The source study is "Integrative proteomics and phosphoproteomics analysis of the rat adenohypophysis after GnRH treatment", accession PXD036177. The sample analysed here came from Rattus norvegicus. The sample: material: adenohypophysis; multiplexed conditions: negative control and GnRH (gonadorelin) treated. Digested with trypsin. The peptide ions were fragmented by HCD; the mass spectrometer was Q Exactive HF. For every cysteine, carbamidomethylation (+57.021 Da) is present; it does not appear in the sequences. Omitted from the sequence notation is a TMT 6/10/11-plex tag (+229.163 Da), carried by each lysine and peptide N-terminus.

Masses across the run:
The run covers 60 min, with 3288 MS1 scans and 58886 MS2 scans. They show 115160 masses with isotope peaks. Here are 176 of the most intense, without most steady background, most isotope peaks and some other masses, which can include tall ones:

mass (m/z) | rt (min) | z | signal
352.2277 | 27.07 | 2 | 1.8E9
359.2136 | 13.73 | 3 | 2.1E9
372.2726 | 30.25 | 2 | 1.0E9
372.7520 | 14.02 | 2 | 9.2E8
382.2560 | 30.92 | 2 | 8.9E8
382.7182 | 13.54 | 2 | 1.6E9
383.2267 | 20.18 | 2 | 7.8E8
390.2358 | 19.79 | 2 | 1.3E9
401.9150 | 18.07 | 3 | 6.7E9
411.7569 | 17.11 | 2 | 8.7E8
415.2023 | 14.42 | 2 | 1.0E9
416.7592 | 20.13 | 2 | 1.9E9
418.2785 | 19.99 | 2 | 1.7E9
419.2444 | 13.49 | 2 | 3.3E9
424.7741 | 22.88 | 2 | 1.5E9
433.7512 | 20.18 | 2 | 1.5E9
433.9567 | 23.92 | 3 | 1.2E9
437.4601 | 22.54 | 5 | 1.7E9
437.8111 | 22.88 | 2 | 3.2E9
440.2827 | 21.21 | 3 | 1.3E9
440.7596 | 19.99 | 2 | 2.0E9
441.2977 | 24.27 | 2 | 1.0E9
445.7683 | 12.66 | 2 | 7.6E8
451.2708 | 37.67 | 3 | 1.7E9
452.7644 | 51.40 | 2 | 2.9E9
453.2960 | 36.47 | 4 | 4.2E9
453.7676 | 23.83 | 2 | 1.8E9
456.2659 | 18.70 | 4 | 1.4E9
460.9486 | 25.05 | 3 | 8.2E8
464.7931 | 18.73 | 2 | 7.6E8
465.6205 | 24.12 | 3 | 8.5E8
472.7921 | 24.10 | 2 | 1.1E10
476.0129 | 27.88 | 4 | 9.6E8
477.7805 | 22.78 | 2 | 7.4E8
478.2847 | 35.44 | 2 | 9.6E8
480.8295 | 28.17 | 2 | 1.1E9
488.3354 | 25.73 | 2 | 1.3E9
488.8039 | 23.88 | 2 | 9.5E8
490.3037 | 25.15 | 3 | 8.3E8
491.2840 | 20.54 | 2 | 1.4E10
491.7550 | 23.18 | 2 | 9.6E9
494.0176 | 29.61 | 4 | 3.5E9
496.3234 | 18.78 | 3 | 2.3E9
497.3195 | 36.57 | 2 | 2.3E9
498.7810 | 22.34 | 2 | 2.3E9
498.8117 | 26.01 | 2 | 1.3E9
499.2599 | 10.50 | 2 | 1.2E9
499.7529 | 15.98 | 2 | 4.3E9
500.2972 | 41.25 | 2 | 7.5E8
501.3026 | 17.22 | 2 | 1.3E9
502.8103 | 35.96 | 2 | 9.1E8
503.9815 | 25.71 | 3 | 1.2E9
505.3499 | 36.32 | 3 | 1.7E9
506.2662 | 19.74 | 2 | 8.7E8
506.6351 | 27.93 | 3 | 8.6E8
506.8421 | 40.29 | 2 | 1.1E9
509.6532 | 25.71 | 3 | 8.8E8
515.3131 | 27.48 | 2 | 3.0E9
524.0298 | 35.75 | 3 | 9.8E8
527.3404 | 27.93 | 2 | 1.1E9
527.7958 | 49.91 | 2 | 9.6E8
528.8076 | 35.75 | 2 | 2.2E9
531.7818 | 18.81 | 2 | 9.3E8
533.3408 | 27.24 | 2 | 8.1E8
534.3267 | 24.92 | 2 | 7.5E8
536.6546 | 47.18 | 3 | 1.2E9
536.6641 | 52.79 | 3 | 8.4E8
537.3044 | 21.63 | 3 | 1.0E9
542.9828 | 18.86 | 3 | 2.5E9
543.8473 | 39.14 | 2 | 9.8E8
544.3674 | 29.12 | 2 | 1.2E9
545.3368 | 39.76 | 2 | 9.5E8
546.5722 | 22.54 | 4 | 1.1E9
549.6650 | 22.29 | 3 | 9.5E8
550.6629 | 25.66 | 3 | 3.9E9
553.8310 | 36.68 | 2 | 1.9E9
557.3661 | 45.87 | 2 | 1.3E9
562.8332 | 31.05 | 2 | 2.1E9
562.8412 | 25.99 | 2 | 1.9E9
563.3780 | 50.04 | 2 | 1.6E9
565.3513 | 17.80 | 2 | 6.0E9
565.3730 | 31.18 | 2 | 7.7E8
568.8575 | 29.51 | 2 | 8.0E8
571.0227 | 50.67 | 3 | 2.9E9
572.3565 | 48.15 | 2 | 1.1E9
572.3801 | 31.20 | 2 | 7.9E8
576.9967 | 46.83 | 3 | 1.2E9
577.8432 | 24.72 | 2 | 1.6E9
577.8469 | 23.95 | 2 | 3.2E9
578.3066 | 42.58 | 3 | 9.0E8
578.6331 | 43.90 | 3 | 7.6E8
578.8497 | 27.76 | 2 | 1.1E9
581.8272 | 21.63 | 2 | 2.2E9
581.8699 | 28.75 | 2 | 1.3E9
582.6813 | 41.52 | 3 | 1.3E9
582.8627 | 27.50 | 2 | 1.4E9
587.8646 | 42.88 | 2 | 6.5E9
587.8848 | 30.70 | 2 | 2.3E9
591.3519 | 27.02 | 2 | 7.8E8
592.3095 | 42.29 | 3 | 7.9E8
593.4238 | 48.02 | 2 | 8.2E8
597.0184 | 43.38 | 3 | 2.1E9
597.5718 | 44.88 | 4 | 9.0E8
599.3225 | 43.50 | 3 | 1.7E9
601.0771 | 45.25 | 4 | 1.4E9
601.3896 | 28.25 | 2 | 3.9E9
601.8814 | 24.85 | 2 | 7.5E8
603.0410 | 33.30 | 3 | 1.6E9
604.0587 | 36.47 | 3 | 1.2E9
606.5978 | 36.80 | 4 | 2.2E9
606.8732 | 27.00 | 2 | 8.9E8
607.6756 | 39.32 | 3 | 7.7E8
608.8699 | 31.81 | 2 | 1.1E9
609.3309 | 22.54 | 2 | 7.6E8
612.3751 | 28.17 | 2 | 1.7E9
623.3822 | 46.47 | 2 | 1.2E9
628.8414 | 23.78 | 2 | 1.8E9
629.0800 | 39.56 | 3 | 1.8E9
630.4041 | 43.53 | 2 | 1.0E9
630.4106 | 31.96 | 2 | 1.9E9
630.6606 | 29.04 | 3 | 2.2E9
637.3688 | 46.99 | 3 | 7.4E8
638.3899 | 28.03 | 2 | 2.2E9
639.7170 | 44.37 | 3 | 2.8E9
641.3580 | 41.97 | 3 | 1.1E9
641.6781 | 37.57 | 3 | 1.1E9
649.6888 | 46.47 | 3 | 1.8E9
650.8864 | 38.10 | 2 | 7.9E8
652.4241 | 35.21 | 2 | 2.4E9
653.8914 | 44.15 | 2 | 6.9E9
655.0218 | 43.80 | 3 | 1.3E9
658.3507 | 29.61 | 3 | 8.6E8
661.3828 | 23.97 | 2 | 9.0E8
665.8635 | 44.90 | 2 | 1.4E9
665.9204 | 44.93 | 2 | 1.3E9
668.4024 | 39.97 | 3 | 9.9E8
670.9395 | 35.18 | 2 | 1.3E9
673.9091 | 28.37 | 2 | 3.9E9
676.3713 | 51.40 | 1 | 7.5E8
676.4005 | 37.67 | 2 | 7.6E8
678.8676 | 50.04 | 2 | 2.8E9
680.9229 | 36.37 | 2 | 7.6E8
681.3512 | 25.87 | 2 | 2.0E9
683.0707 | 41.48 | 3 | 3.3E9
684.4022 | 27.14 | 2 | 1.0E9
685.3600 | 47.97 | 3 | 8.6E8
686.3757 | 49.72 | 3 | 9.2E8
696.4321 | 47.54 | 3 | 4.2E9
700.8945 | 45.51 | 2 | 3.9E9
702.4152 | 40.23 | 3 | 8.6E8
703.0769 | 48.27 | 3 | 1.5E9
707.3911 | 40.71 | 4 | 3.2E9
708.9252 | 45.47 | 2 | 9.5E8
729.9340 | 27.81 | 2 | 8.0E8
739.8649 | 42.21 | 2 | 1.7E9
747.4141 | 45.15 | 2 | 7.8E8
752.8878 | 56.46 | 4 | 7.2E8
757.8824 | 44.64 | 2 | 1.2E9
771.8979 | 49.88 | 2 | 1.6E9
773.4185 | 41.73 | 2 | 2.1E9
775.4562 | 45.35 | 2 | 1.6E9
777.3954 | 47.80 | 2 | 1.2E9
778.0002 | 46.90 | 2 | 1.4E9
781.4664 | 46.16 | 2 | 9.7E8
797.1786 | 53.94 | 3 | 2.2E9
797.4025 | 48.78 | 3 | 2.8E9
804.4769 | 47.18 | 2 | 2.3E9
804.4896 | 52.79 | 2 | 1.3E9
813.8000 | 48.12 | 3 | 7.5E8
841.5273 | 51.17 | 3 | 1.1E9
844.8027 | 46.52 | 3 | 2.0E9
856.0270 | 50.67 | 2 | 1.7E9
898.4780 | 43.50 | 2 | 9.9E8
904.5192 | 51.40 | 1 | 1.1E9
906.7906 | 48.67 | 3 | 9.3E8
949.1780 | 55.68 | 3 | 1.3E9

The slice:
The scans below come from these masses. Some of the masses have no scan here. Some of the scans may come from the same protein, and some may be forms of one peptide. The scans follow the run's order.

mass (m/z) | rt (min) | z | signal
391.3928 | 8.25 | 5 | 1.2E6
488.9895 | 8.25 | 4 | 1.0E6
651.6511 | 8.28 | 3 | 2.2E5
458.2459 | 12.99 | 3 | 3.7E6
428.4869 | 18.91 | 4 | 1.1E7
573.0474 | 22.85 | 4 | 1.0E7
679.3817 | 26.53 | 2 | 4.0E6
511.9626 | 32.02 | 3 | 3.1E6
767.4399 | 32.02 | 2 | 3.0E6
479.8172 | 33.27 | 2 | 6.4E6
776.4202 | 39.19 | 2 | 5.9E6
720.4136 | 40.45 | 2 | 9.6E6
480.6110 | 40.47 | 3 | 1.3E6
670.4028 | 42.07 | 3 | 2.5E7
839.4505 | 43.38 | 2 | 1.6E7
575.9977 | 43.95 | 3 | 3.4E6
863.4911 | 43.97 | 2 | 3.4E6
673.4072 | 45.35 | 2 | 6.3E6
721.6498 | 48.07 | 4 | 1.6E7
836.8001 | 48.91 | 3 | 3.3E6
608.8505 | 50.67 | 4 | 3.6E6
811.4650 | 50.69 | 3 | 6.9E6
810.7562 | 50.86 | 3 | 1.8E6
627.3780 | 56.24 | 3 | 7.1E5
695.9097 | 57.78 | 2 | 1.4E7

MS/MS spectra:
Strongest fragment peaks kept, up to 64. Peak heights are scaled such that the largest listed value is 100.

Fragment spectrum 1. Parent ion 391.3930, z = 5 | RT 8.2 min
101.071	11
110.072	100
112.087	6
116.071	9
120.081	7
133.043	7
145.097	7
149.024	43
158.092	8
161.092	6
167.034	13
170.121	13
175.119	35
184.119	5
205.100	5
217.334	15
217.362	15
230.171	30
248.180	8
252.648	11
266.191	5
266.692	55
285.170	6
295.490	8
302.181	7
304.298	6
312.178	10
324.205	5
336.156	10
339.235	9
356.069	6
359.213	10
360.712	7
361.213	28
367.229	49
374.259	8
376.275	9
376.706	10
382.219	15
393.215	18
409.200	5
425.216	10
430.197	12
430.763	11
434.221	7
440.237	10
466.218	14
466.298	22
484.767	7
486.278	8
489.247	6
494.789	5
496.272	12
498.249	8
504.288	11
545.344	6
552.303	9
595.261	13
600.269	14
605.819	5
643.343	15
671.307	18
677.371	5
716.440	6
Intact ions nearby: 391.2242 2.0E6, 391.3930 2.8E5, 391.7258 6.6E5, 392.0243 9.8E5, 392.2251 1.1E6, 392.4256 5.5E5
Sequences that fit:
1) EHFHSQVSTACQHR | firm, 99%
Annotated peaks:
  101.071 Imm-Q
  110.072 Imm-H
  112.087 Imm-R-NH3
  120.081 Imm-F
  133.043 Imm-C(cam)
  158.092 y1-NH3
  175.119 y1
  230.171 tag ion
  312.178 y2
  336.156 y5++
  359.213 b1
  425.216 b5-H2O++
  430.197 y7++
  434.221 b5++
  440.237 y3
  489.247 b6-H2O++
  496.272 b2
  498.249 b6++
  600.269 y4
  643.343 b3
  671.307 y5

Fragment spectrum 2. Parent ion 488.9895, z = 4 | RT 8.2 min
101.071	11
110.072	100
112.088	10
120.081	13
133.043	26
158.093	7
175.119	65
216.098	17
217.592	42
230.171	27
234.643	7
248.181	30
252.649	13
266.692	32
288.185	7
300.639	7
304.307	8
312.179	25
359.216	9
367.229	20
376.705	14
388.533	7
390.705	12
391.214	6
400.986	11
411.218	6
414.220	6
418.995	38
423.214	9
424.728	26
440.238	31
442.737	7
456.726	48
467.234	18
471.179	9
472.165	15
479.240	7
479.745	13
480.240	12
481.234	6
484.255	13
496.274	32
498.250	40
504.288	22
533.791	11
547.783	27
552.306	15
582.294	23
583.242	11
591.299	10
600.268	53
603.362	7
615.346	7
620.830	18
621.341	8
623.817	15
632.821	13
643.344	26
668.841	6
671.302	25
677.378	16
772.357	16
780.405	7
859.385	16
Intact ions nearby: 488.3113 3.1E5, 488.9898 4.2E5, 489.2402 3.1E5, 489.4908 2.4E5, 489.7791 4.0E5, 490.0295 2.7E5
The same neutral mass as scan 1, at another charge and at about the same time. Shared peaks include that scan's b2, b3, b6++, y1, y2, y3, y4 and y5.
Sequences that fit:
1) EHFHSQVSTACQHR | firm, 99%
Annotated peaks:
  101.071 Imm-Q
  110.072 Imm-H
  112.088 Imm-R-NH3
  120.081 Imm-F
  133.043 Imm-C(cam)
  158.093 y1-NH3
  175.119 y1
  216.098 internal-SQ
  230.171 tag ion
  300.639 y4++
  312.179 y2
  359.216 b1
  390.705 b4++
  423.214 y3-NH3
  440.238 y3
  496.274 b2
  498.250 b6++
  547.783 b7++
  582.294 b8-H2O++
  583.242 y4-NH3
  591.299 b8++
  600.268 y4
  615.346 a3
  632.821 b9-H2O++
  643.344 b3
  671.302 y5
  772.357 y6
  780.405 b4
  859.385 y7

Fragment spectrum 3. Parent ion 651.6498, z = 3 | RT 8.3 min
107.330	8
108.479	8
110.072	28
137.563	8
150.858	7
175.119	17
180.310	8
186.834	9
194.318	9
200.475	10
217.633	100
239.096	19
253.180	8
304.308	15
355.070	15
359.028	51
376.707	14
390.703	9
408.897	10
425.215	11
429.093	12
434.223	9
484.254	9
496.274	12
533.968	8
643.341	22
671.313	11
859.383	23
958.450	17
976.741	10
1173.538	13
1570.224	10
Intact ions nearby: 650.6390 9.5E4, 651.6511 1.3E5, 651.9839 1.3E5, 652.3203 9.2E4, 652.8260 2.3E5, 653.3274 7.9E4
Same neutral mass as scan 1, at another charge and at about the same time. The peaks in common include that scan's b2, b3, b5++, y1 and y5.
Sequences that fit:
1) EHFHSQVSTACQHR | firm, 99%
Annotated peaks:
  110.072 Imm-H
  175.119 y1
  390.703 b4++
  425.215 b5-H2O++
  434.223 b5++
  496.274 b2
  643.341 b3
  671.313 y5
  859.383 y7
  958.450 y8
  1173.538 y10

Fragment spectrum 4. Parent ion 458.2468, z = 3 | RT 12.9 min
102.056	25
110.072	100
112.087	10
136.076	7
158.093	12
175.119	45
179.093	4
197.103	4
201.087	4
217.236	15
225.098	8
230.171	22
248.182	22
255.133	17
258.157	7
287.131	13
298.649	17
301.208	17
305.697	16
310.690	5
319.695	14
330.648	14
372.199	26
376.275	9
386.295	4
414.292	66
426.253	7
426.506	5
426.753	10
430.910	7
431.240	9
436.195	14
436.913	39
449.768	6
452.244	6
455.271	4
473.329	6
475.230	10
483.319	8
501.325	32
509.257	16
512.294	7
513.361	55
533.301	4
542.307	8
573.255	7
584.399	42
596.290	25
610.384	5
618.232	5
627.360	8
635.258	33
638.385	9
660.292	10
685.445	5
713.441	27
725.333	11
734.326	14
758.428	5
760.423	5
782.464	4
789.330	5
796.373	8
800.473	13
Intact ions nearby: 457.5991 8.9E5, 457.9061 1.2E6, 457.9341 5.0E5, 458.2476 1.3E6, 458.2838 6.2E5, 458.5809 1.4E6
Sequences that fit:
1) ALVAESHNM[Oxidation]R | firm, 99%
Annotated peaks:
  102.056 Imm-E
  110.072 Imm-H
  112.087 Imm-R-NH3
  158.093 y1-NH3
  175.119 y1
  197.103 internal-SH-CO
  201.087 internal-AE
  225.098 internal-SH
  230.171 tag ion
  255.133 y4-CH4SO++
  258.157 y2-CH4SO
  287.131 y4++
  298.649 y5-CH4SO++
  301.208 b1
  330.648 y5++
  372.199 y3-CH4SO
  386.295 a2
  414.292 b2
  436.195 y3
  436.913 parent-CH4SO+++
  452.244 parent-H2O+++
  509.257 y4-CH4SO
  513.361 b3
  573.255 y4
  584.399 b4
  596.290 y5-CH4SO
  660.292 y5
  685.445 a5
  713.441 b5
  725.333 y6-CH4SO
  782.464 b6-H2O
  789.330 y6
  796.373 y7-CH4SO
  800.473 b6

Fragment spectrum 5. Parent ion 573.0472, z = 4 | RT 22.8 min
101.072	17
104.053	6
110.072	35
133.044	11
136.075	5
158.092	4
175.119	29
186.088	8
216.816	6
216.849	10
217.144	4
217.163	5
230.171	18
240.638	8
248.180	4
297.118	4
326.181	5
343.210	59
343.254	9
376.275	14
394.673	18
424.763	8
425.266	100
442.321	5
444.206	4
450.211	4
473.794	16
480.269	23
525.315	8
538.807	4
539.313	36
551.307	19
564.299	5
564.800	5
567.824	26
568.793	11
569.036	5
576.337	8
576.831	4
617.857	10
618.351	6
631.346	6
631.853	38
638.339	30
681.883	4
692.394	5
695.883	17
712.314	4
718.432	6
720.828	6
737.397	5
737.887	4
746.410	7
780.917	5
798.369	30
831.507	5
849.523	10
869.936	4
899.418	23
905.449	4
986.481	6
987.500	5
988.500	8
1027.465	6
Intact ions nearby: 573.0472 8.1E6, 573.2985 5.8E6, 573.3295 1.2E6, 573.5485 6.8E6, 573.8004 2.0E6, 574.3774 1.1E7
Sequences that fit:
1) KFDPMGQQTCSAHPAR | firm, 99%
Annotated peaks:
  101.072 Imm-Q
  104.053 Imm-M
  110.072 Imm-H
  133.044 Imm-C(cam)
  158.092 y1-NH3
  175.119 y1
  186.088 internal-GQ
  230.171 tag ion
  240.638 y4++
  326.181 y3-NH3
  343.210 y3
  425.266 b3++
  450.211 y8++
  473.794 b4++
  480.269 y4
  539.313 b5++
  551.307 y5
  567.824 b6++
  568.793 parent-NH3++++
  631.853 b7++
  638.339 y6
  695.883 b8++
  712.314 y13-NH3++
  720.828 y13++
  737.397 b9-H2O++
  737.887 b9-NH3++
  746.410 b9++
  798.369 y7
  831.507 b3-H2O
  849.523 b3
  869.936 b11++
  899.418 y8
  905.449 b12++

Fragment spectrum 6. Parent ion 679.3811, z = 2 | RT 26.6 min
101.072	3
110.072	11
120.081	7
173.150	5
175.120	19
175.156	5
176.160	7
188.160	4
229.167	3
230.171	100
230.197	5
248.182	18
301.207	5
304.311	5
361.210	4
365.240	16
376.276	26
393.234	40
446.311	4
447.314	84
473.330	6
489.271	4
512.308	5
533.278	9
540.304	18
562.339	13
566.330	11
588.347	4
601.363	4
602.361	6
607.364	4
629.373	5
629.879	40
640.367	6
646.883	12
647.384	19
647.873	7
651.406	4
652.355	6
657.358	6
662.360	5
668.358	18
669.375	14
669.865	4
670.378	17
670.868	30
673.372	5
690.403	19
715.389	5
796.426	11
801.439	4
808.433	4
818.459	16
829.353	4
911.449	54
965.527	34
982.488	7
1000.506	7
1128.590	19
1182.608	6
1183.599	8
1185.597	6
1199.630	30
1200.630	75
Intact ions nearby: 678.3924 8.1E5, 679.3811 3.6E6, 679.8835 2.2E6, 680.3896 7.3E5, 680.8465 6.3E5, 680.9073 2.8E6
Sequences that fit:
1) YFQQDAK | firm, 99%
Annotated peaks:
  101.072 Imm-Q
  120.081 Imm-F
  230.171 tag ion
  365.240 a1
  376.276 y1
  393.234 b1
  447.314 y2
  512.308 a2
  540.304 b2
  562.339 y3
  640.367 a3
  668.358 b3
  670.378 parent-H2O++
  670.868 parent-NH3++
  673.372 y4-NH3
  690.403 y4
  796.426 b4
  801.439 y5-NH3
  818.459 y5
  911.449 b5
  965.527 y6
  982.488 b6

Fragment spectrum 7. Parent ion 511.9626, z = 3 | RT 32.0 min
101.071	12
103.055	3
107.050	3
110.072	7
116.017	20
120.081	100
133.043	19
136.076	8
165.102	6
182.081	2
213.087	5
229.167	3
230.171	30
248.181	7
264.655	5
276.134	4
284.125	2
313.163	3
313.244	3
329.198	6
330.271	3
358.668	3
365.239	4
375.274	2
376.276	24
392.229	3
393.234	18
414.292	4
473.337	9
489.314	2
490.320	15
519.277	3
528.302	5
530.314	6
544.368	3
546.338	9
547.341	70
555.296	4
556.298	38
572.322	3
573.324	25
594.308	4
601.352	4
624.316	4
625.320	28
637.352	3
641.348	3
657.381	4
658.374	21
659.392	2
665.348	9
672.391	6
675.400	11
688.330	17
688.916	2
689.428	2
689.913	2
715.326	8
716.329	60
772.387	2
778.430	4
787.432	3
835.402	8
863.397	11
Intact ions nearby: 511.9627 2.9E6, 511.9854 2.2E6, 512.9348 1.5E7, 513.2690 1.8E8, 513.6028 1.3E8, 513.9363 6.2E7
Sequences that fit:
1) YGSGALPDAPK | good, 90%
Annotated peaks:
  136.076 Imm-Y
  230.171 tag ion
  365.239 a1
  376.276 y1
  393.234 b1
  519.277 b3-H2O
  544.368 y3
  594.308 b4
  637.352 a5
  659.392 y4
  665.348 b5
  778.430 b6

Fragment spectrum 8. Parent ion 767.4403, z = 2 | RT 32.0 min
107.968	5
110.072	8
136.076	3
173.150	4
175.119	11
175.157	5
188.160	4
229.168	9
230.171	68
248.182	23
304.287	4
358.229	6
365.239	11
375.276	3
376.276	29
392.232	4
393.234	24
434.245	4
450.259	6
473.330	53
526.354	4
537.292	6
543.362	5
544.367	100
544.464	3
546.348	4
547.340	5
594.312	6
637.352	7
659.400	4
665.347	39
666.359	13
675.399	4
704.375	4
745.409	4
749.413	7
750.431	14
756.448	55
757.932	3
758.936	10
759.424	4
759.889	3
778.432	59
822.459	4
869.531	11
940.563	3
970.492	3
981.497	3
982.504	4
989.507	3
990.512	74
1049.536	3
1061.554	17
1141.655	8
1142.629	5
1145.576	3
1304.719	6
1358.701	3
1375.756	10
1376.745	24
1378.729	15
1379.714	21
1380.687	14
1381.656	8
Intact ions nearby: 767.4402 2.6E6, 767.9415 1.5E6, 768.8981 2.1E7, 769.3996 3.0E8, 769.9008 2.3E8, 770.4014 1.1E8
The same neutral mass as scan 7, at another charge and at about the same time. The peaks in common include scan 7's b1, b4, b5, b6, y1, y3 and y4.
Sequences that fit:
1) YGSGALPDAPK | firm, 99%
Annotated peaks:
  136.076 Imm-Y
  230.171 tag ion
  365.239 a1
  376.276 y1
  393.234 b1
  450.259 b2
  473.330 y2
  526.354 y3-H2O
  537.292 b3
  544.367 y3
  594.312 b4
  637.352 a5
  659.400 y4
  665.347 b5
  756.448 y5
  778.432 b6
  869.531 y6
  940.563 y7
  990.512 b8
  1061.554 b9
  1141.655 y10

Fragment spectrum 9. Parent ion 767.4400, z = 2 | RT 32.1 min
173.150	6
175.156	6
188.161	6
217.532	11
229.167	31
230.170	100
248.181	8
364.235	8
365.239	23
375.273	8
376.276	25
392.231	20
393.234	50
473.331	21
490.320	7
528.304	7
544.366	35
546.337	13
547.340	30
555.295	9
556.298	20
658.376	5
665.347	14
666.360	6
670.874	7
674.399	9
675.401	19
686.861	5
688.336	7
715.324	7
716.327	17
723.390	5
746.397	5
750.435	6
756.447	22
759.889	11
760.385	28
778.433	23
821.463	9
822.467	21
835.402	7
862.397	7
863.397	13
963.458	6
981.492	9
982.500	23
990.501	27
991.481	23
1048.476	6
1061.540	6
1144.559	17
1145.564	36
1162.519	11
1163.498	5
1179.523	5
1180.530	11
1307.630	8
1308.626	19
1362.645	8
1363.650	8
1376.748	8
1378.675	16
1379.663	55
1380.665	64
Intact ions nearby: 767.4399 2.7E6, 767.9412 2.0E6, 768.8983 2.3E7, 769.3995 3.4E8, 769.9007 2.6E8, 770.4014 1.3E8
Same neutral mass as scan 7, at another charge and at about the same time. The peaks in common include that scan's b1, b5, b6, y1 and y3.
Sequences that fit:
1) YGSGALPDAPK | firm, 99%
Annotated peaks:
  230.170 tag ion
  365.239 a1
  376.276 y1
  393.234 b1
  473.331 y2
  544.366 y3
  665.347 b5
  750.435 a6
  756.447 y5
  778.433 b6
  990.501 b8
  1061.540 b9

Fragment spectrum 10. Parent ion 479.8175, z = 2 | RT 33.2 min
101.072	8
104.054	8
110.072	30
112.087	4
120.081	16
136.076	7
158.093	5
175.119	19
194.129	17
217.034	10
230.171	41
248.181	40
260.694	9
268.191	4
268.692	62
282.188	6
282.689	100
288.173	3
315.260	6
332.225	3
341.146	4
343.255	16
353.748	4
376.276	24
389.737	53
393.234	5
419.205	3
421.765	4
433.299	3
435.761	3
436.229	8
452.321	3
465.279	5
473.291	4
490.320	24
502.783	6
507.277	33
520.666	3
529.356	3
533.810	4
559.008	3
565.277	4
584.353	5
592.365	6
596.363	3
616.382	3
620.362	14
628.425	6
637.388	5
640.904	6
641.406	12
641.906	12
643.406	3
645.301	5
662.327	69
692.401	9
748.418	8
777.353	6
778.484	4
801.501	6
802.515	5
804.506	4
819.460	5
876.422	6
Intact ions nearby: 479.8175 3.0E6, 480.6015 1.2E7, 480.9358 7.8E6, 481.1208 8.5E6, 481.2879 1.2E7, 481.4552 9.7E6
Sequences that fit:
1) LSVVVGR | good, 90%
Annotated peaks:
  112.087 Imm-R-NH3
  158.093 y1-NH3
  175.119 y1
  230.171 tag ion
  315.260 a1
  343.255 b1
  529.356 b3
  616.382 y6
  628.425 b4

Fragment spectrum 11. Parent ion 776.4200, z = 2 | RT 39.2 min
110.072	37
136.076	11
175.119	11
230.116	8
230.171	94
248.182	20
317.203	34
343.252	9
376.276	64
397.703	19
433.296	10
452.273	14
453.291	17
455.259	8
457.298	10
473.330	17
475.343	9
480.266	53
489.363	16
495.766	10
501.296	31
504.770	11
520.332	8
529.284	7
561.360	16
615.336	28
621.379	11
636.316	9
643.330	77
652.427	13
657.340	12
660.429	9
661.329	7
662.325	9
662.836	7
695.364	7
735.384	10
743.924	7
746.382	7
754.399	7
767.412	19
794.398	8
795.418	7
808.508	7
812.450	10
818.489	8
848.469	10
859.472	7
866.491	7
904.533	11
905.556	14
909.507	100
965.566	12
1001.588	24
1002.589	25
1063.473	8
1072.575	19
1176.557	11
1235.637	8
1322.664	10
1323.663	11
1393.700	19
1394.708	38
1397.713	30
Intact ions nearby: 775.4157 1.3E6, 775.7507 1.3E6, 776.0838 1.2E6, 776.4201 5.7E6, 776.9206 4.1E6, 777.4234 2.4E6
Sequences that fit:
1) SYYPCYLK | firm, 99%
Annotated peaks:
  136.076 Imm-Y
  230.171 tag ion
  317.203 b1
  376.276 y1
  452.273 a2
  455.259 y5++
  480.266 b2
  489.363 y2
  615.336 a3
  643.330 b3
  652.427 y3
  767.412 parent-H2O++
  795.418 y4-NH3
  812.450 y4
  909.507 y5
  1063.473 b6
  1072.575 y6
  1176.557 b7
  1235.637 y7

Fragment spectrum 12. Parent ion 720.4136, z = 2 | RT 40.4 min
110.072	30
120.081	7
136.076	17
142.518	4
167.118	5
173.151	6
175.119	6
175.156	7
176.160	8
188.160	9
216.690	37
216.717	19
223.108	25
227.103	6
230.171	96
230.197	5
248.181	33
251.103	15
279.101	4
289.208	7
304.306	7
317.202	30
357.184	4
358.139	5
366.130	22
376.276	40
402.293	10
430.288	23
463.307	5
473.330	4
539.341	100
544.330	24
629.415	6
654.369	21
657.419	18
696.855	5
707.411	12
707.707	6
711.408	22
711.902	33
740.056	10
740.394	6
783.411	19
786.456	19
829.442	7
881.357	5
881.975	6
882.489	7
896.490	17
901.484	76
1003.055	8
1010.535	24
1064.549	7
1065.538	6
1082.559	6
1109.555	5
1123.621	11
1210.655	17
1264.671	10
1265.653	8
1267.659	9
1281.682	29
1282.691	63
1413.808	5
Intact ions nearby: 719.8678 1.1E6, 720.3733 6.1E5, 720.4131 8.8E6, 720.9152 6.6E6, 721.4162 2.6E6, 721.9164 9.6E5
Sequences that fit:
1) SLNLEDYK | firm, 99%
Annotated peaks:
  136.076 Imm-Y
  230.171 tag ion
  289.208 a1
  317.202 b1
  376.276 y1
  402.293 a2
  430.288 b2
  539.341 y2
  544.330 b3
  629.415 a4
  654.369 y3
  657.419 b4
  711.408 parent-H2O++
  711.902 parent-NH3++
  783.411 y4
  786.456 b5
  896.490 y5
  901.484 b6
  1010.535 y6
  1064.549 b7
  1123.621 y7

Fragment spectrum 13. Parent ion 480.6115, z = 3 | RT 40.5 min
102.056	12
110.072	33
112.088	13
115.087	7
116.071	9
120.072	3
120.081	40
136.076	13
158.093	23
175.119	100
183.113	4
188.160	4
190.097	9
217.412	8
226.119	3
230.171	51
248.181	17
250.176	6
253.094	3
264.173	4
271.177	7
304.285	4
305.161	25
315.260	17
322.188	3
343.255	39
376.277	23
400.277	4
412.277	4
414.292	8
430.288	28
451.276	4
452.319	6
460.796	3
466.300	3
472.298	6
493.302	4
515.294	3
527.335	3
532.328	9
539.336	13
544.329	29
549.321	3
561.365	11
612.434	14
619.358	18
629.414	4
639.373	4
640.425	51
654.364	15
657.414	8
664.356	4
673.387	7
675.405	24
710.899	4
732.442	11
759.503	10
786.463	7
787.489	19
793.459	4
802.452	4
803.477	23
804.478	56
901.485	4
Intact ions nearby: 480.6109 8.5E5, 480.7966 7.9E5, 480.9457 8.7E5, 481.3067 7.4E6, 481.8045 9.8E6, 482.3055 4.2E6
The same neutral mass as scan 12, at another charge and at about the same time. Recurring here: scan 12's b2, b3, b4, b5, b6, y1, y2 and y3.
Sequences that fit:
1) SLNLEDYK | good, 95%
Annotated peaks:
  102.056 Imm-E
  136.076 Imm-Y
  230.171 tag ion
  376.277 y1
  412.277 b2-H2O
  430.288 b2
  539.336 y2
  544.329 b3
  654.364 y3
  657.414 b4
  786.463 b5
  901.485 b6

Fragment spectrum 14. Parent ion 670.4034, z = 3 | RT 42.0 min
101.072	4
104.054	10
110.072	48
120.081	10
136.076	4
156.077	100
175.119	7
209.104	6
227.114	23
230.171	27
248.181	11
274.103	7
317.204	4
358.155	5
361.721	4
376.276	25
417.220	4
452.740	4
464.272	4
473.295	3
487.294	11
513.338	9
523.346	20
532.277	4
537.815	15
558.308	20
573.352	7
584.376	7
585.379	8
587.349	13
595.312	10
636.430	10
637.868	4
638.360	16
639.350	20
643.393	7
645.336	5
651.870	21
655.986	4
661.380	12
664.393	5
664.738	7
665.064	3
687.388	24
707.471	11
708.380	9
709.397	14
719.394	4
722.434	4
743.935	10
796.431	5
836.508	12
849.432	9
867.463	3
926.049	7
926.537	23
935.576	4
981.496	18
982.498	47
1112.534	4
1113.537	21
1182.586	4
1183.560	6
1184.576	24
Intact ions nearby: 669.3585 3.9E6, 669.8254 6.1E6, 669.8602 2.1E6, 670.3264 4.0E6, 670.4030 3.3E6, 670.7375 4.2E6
Sequences that fit:
1) EKQETVEALFK | firm, 99%
Annotated peaks:
  101.072 Imm-Q
  120.081 Imm-F
  230.171 tag ion
  376.276 y1
  487.294 b4++
  523.346 y2
  537.815 b5++
  587.349 b6++
  636.430 y3
  638.360 y9-H2O++
  651.870 b7++
  664.393 parent-H2O+++
  687.388 b8++
  707.471 y4
  743.935 b9++
  836.508 y5
  935.576 y6

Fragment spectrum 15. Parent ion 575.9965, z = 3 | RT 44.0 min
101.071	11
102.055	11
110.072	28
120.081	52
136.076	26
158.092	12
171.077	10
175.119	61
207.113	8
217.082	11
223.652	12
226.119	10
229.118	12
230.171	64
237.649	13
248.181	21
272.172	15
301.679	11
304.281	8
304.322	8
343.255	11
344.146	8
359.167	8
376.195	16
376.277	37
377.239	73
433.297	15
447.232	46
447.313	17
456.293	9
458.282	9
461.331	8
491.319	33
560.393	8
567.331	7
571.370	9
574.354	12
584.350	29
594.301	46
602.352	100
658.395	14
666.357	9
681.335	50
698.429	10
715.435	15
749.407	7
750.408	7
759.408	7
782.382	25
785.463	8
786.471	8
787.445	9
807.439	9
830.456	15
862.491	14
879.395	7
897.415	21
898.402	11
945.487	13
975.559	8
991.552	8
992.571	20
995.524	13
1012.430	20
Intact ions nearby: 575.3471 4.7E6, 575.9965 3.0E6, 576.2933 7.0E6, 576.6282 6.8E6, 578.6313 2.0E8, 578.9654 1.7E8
Sequences that fit:
1) LDLSENQIQAIPR | firm, 99%
Annotated peaks:
  101.071 Imm-Q
  102.055 Imm-E
  158.092 y1-NH3
  175.119 y1
  230.171 tag ion
  272.172 y2
  343.255 b1
  456.293 y4
  458.282 b2
  567.331 y5-NH3
  571.370 b3
  584.350 y5
  658.395 b4
  787.445 b5
Likely interfering peptide: FPQLDDTSFANSR, 3+, precursor 576.30. Ions: y3 376.195, y4 447.232, y5 594.301, b3 602.352, y6 681.335, b4 715.435, y7 782.382, b6 945.487, y9 1012.430

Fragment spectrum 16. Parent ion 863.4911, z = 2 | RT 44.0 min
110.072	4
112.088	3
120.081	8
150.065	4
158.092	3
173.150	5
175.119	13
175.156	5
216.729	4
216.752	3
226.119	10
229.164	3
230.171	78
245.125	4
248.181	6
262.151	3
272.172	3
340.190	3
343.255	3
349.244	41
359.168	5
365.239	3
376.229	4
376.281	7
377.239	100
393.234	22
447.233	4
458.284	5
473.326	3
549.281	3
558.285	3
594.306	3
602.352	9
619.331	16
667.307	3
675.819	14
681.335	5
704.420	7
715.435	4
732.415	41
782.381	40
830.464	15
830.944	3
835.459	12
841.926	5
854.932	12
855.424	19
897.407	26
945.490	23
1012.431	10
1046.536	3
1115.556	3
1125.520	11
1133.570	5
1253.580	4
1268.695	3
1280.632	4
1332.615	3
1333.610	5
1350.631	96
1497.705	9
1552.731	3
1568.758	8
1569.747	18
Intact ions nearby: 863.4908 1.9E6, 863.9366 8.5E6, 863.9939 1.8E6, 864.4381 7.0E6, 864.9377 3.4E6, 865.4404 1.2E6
Same neutral mass as scan 15, in a different charge state and at about the same time. Recurring here: scan 15's b1, b2, y1 and y2.
Sequences that fit:
1) LDLSENQIQAIPR | tentative, 60%
2) another sequence or form | tentative, 40%
Annotated peaks:
  112.088 Imm-R-NH3
  158.092 y1-NH3
  175.119 y1
  230.171 tag ion
  272.172 y2
  343.255 b1
  458.284 b2
  1268.695 y11
Likely interfering peptide: FPQLDDTSFANSR, 2+, precursor 863.94. Ions: y2 262.151, y4 447.233, b3 602.352, y6 681.335, b4 715.435, y7 782.381, b5 830.464, y8 897.407, b6 945.490, y9 1012.431, b7 1046.536, y10 1125.520, b8 1133.570, y11 1253.580, b9 1280.632, y12 1350.631

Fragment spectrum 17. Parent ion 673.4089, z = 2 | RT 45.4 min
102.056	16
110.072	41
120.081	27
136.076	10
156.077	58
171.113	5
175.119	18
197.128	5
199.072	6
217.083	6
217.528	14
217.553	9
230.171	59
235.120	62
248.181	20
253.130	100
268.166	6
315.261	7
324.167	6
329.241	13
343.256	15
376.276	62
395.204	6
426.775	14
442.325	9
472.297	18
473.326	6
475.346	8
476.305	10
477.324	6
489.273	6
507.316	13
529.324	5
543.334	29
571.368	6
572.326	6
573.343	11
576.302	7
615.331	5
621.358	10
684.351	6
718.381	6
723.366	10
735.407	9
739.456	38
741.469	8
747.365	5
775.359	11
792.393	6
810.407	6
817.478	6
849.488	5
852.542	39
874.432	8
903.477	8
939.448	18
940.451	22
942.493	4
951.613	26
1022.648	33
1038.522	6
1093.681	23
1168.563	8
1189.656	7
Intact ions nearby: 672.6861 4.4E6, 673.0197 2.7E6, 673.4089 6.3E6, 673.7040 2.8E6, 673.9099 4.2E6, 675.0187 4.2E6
Sequences that fit:
1) LEAPVLVAAPH | firm, 99%
Annotated peaks:
  102.056 Imm-E
  110.072 Imm-H
  156.077 y1
  171.113 internal-VA
  197.128 internal-PV
  230.171 tag ion
  235.120 y2-H2O
  253.130 y2
  268.166 internal-APV
  315.261 a1
  324.167 y3
  343.256 b1
  395.204 y4
  472.297 b2
  543.334 b3
  739.456 b5
  852.542 b6
  951.613 b7
  1022.648 b8
  1093.681 b9

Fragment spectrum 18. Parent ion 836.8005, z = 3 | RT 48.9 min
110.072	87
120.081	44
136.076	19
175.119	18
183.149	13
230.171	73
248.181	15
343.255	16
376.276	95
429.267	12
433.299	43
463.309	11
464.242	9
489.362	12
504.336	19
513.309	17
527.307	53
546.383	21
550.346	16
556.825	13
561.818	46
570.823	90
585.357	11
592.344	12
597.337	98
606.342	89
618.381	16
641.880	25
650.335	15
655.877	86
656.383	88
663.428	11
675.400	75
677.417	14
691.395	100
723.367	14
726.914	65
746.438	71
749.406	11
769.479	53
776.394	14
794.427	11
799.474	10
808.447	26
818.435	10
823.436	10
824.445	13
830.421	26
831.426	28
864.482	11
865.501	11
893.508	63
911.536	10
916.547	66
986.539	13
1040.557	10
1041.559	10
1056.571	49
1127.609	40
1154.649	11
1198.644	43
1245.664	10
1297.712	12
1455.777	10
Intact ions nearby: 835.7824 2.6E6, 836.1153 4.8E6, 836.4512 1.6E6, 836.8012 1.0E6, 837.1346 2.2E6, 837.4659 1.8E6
Sequences that fit:
1) NQLALFHSAVAAYFAGNQK | firm, 99%
Annotated peaks:
  110.072 Imm-H
  120.081 Imm-F
  136.076 Imm-Y
  230.171 tag ion
  376.276 y1
  504.336 y2
  527.307 b7++
  561.818 b8-H2O++
  570.823 b8++
  585.357 b3
  597.337 b9-H2O++
  606.342 b9++
  618.381 y3
  655.877 b10++
  656.383 b10++ 13C
  675.400 y4
  691.395 b11++
  726.914 b12++
  746.438 y5
  769.479 b5
  808.447 b13++
  893.508 y6
  916.547 b6
  1056.571 y7
  1127.609 y8
  1198.644 y9
  1297.712 y10
  1455.777 y12

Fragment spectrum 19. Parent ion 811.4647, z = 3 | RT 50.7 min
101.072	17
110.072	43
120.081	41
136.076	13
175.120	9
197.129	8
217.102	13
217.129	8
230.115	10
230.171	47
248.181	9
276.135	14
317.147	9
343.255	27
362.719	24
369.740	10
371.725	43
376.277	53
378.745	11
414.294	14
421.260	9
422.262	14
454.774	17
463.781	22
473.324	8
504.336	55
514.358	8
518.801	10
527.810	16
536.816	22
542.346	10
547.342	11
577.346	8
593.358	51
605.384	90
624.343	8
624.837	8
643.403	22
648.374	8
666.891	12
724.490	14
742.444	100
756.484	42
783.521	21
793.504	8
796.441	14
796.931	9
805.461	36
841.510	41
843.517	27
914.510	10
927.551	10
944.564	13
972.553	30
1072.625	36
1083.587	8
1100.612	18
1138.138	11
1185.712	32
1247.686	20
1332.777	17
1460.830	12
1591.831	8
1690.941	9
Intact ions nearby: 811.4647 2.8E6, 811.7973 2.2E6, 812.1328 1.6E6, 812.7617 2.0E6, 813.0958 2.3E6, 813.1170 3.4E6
Sequences that fit:
1) LAQTLSTQLFQMVHTQK | firm, 99%
Annotated peaks:
  101.072 Imm-Q
  110.072 Imm-H
  120.081 Imm-F
  230.115 internal-QT
  230.171 tag ion
  276.135 internal-FQ
  317.147 internal-STQ
  343.255 b1
  362.719 y4-H2O++
  371.725 y4++
  376.277 y1
  414.294 b2
  421.260 y5++
  504.336 y2
  514.358 a3
  542.346 b3
  605.384 y3
  624.343 y8++
  643.403 b4
  742.444 y4
  756.484 b5
  805.461 parent-H2O+++
  841.510 y5
  843.517 b6
  914.510 b14++
  944.564 b7
  972.553 y6
  1072.625 b8
  1083.587 y7-NH3
  1100.612 y7
  1185.712 b9
  1247.686 y8
  1332.777 b10
  1460.830 b11
  1690.941 b13

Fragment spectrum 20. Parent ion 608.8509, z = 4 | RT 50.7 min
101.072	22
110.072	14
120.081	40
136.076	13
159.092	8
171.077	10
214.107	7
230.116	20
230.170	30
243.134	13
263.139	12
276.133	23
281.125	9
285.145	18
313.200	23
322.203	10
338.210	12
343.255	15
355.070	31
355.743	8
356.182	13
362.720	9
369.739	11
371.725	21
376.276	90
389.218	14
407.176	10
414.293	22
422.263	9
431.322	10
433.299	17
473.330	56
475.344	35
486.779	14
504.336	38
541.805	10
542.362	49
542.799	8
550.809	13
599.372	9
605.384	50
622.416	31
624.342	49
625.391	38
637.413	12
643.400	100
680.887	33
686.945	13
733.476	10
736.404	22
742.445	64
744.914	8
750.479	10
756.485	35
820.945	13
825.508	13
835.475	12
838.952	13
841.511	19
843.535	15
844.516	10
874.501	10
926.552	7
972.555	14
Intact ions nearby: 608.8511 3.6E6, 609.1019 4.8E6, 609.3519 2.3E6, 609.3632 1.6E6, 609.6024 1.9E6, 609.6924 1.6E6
Same neutral mass as scan 19, at another charge and at about the same time. Recurring here: scan 19's y1, y2, y3, y4, y4++, y5, y6 and y8++.
Sequences that fit:
1) LAQTLSTQLFQMVHTQK | firm, 99%
Annotated peaks:
  101.072 Imm-Q
  110.072 Imm-H
  120.081 Imm-F
  230.116 internal-QT
  230.170 tag ion
  276.133 internal-FQ
  343.255 b1
  362.720 y4-H2O++
  371.725 y4++
  376.276 y1
  389.218 internal-QLF
  407.176 internal-FQM
  414.293 b2
  486.779 y6++
  504.336 y2
  541.805 y7-H2O++
  550.809 y7++
  605.384 y3
  624.342 y8++
  625.391 b4-H2O
  643.400 b4
  680.887 y9++
  736.404 y10-NH3++
  742.445 y4
  744.914 y10++
  756.485 b5
  825.508 b6-H2O
  838.952 y12++
  841.511 y5
  926.552 b7-H2O
  972.555 y6

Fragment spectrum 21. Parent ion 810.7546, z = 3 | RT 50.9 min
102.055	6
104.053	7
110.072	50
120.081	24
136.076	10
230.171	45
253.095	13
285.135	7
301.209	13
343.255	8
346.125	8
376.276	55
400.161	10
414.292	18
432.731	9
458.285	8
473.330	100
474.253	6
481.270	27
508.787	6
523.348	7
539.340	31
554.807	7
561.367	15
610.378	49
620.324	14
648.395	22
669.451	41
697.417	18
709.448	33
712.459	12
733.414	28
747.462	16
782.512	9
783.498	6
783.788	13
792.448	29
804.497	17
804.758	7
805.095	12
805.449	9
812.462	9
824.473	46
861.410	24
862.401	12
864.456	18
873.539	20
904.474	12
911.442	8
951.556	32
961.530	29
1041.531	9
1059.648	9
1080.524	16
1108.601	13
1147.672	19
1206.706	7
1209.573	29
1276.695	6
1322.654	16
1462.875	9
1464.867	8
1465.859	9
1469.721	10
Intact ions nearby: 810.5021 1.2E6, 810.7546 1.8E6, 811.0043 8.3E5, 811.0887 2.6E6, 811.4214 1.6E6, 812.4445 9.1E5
Sequences that fit:
1) SMATIMTDEIFHDVAYK | firm, 99%
Annotated peaks:
  102.055 Imm-E
  104.053 Imm-M
  110.072 Imm-H
  120.081 Imm-F
  136.076 Imm-Y
  230.171 tag ion
  253.095 internal-HD
  285.135 internal-FH
  346.125 internal-TDE
  376.276 y1
  400.161 internal-FHD
  481.270 y6++
  539.340 y2
  554.807 y7++
  610.378 y3
  620.324 b4
  709.448 y4
  733.414 b5
  804.758 parent-H2O+++
  805.095 parent-H2O+++ 13C
  824.473 y5
  861.410 b13++
  864.456 b6
  961.530 y6
  1080.524 b8
  1108.601 y7
  1209.573 b9
  1322.654 b10
  1469.721 b11

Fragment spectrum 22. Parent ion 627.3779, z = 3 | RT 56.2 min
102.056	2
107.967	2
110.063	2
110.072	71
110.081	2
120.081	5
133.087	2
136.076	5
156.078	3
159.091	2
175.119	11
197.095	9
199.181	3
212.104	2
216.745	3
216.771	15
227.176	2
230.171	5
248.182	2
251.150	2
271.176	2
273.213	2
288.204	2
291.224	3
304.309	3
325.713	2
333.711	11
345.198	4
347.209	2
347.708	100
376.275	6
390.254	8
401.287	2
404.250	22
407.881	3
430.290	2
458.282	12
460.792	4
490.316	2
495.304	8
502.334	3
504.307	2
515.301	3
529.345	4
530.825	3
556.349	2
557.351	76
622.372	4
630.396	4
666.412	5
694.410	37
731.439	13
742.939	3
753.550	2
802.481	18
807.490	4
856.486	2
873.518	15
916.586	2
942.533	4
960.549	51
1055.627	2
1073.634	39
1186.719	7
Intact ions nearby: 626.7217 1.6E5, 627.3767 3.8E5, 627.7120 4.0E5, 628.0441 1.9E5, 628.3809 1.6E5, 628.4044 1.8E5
Sequences that fit:
1) DIVHILSAATQTLLR | firm, 99%
Annotated peaks:
  110.072 Imm-H
  175.119 y1
  199.181 internal-IL-CO
  227.176 internal-IL
  230.171 tag ion
  251.150 internal-HI
  271.176 y2-NH3
  288.204 y2
  345.198 b1
  347.708 b4++
  401.287 y3
  404.250 b5++
  430.290 a2
  458.282 b2
  460.792 b6++
  495.304 b7-H2O++
  502.334 y4
  504.307 b7++
  530.825 b8-H2O++
  557.351 b3
  630.396 y5
  666.412 a4
  694.410 b4
  731.439 y6
  802.481 y7
  807.490 b5
  856.486 y8-NH3
  873.518 y8
  942.533 y9-H2O
  960.549 y9
  1055.627 y10-H2O
  1073.634 y10
  1186.719 y11

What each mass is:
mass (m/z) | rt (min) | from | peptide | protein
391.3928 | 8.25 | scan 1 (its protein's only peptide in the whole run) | EHFHSQVSTACQHR | Rab36 (rests on one peptide)
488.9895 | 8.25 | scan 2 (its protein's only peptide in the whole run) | EHFHSQVSTACQHR | Rab36 (rests on one peptide)
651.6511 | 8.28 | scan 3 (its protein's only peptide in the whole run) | EHFHSQVSTACQHR | Rab36 (rests on one peptide)
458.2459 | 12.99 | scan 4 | ALVAESHNM[Oxidation]R | Rtf1
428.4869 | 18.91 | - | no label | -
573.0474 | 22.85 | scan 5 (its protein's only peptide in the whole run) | KFDPMGQQTCSAHPAR | Nop10l2 (rests on one peptide)
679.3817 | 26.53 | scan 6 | YFQQDAK | Lpcat4
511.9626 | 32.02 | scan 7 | YGSGALPDAPK | Rtf1
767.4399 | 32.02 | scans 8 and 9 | YGSGALPDAPK | Rtf1
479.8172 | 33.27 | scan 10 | LSVVVGR | Dop1b
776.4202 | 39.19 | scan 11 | SYYPCYLK | Dop1b
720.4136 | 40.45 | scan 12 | SLNLEDYK | Rtf1
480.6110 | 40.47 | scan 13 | SLNLEDYK | Rtf1
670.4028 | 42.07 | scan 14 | EKQETVEALFK | Dop1b
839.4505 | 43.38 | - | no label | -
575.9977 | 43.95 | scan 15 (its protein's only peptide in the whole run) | LDLSENQIQAIPR | Slit2 (rests on one peptide)
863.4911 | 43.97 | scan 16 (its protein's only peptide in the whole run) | LDLSENQIQAIPR (uncertain) | Slit2, if the peptide is right (rests on one peptide)
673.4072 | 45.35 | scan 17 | LEAPVLVAAPH | Lpcat4
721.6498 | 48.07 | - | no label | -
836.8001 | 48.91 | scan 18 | NQLALFHSAVAAYFAGNQK | Arfip1
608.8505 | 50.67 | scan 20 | LAQTLSTQLFQMVHTQK | Arfip1
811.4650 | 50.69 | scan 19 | LAQTLSTQLFQMVHTQK | Arfip1
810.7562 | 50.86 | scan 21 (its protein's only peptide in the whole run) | SMATIMTDEIFHDVAYK | Slc4a8 (rests on one peptide)
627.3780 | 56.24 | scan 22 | DIVHILSAATQTLLR | Dop1b
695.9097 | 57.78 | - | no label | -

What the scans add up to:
- Scans 4, 7, 8, 9, 12 and 13: 3 peptides of RNA polymerase-associated protein RTF1 homolog (Rtf1, A0A8I6AGX2). These scans cover residues 583-592, 629-639 and 702-709 of its 715 residues.
- Scans 6 and 17: 2 peptides of 1-acylglycerol-3-phosphate O-acyltransferase 7 (Lysophosphatidic acid acyltransferase, eta) (Predicted) (Lpcat4, A6HP43). These scans cover residues 119-129 and 378-384 of its 522 residues.
- Scans 10, 11, 14 and 22: 4 peptides of DOP1 leucine zipper like protein B (Dop1b, A0ABK0LFK5). These scans cover residues 172-178, 273-287, 1213-1223 and 1322-1329 of its 2306 residues.
- Scans 18, 19 and 20: 2 peptides of Arfaptin-1 (Arfip1, Q9JHU5). These scans cover residues 171-187 and 321-339 of its 366 residues.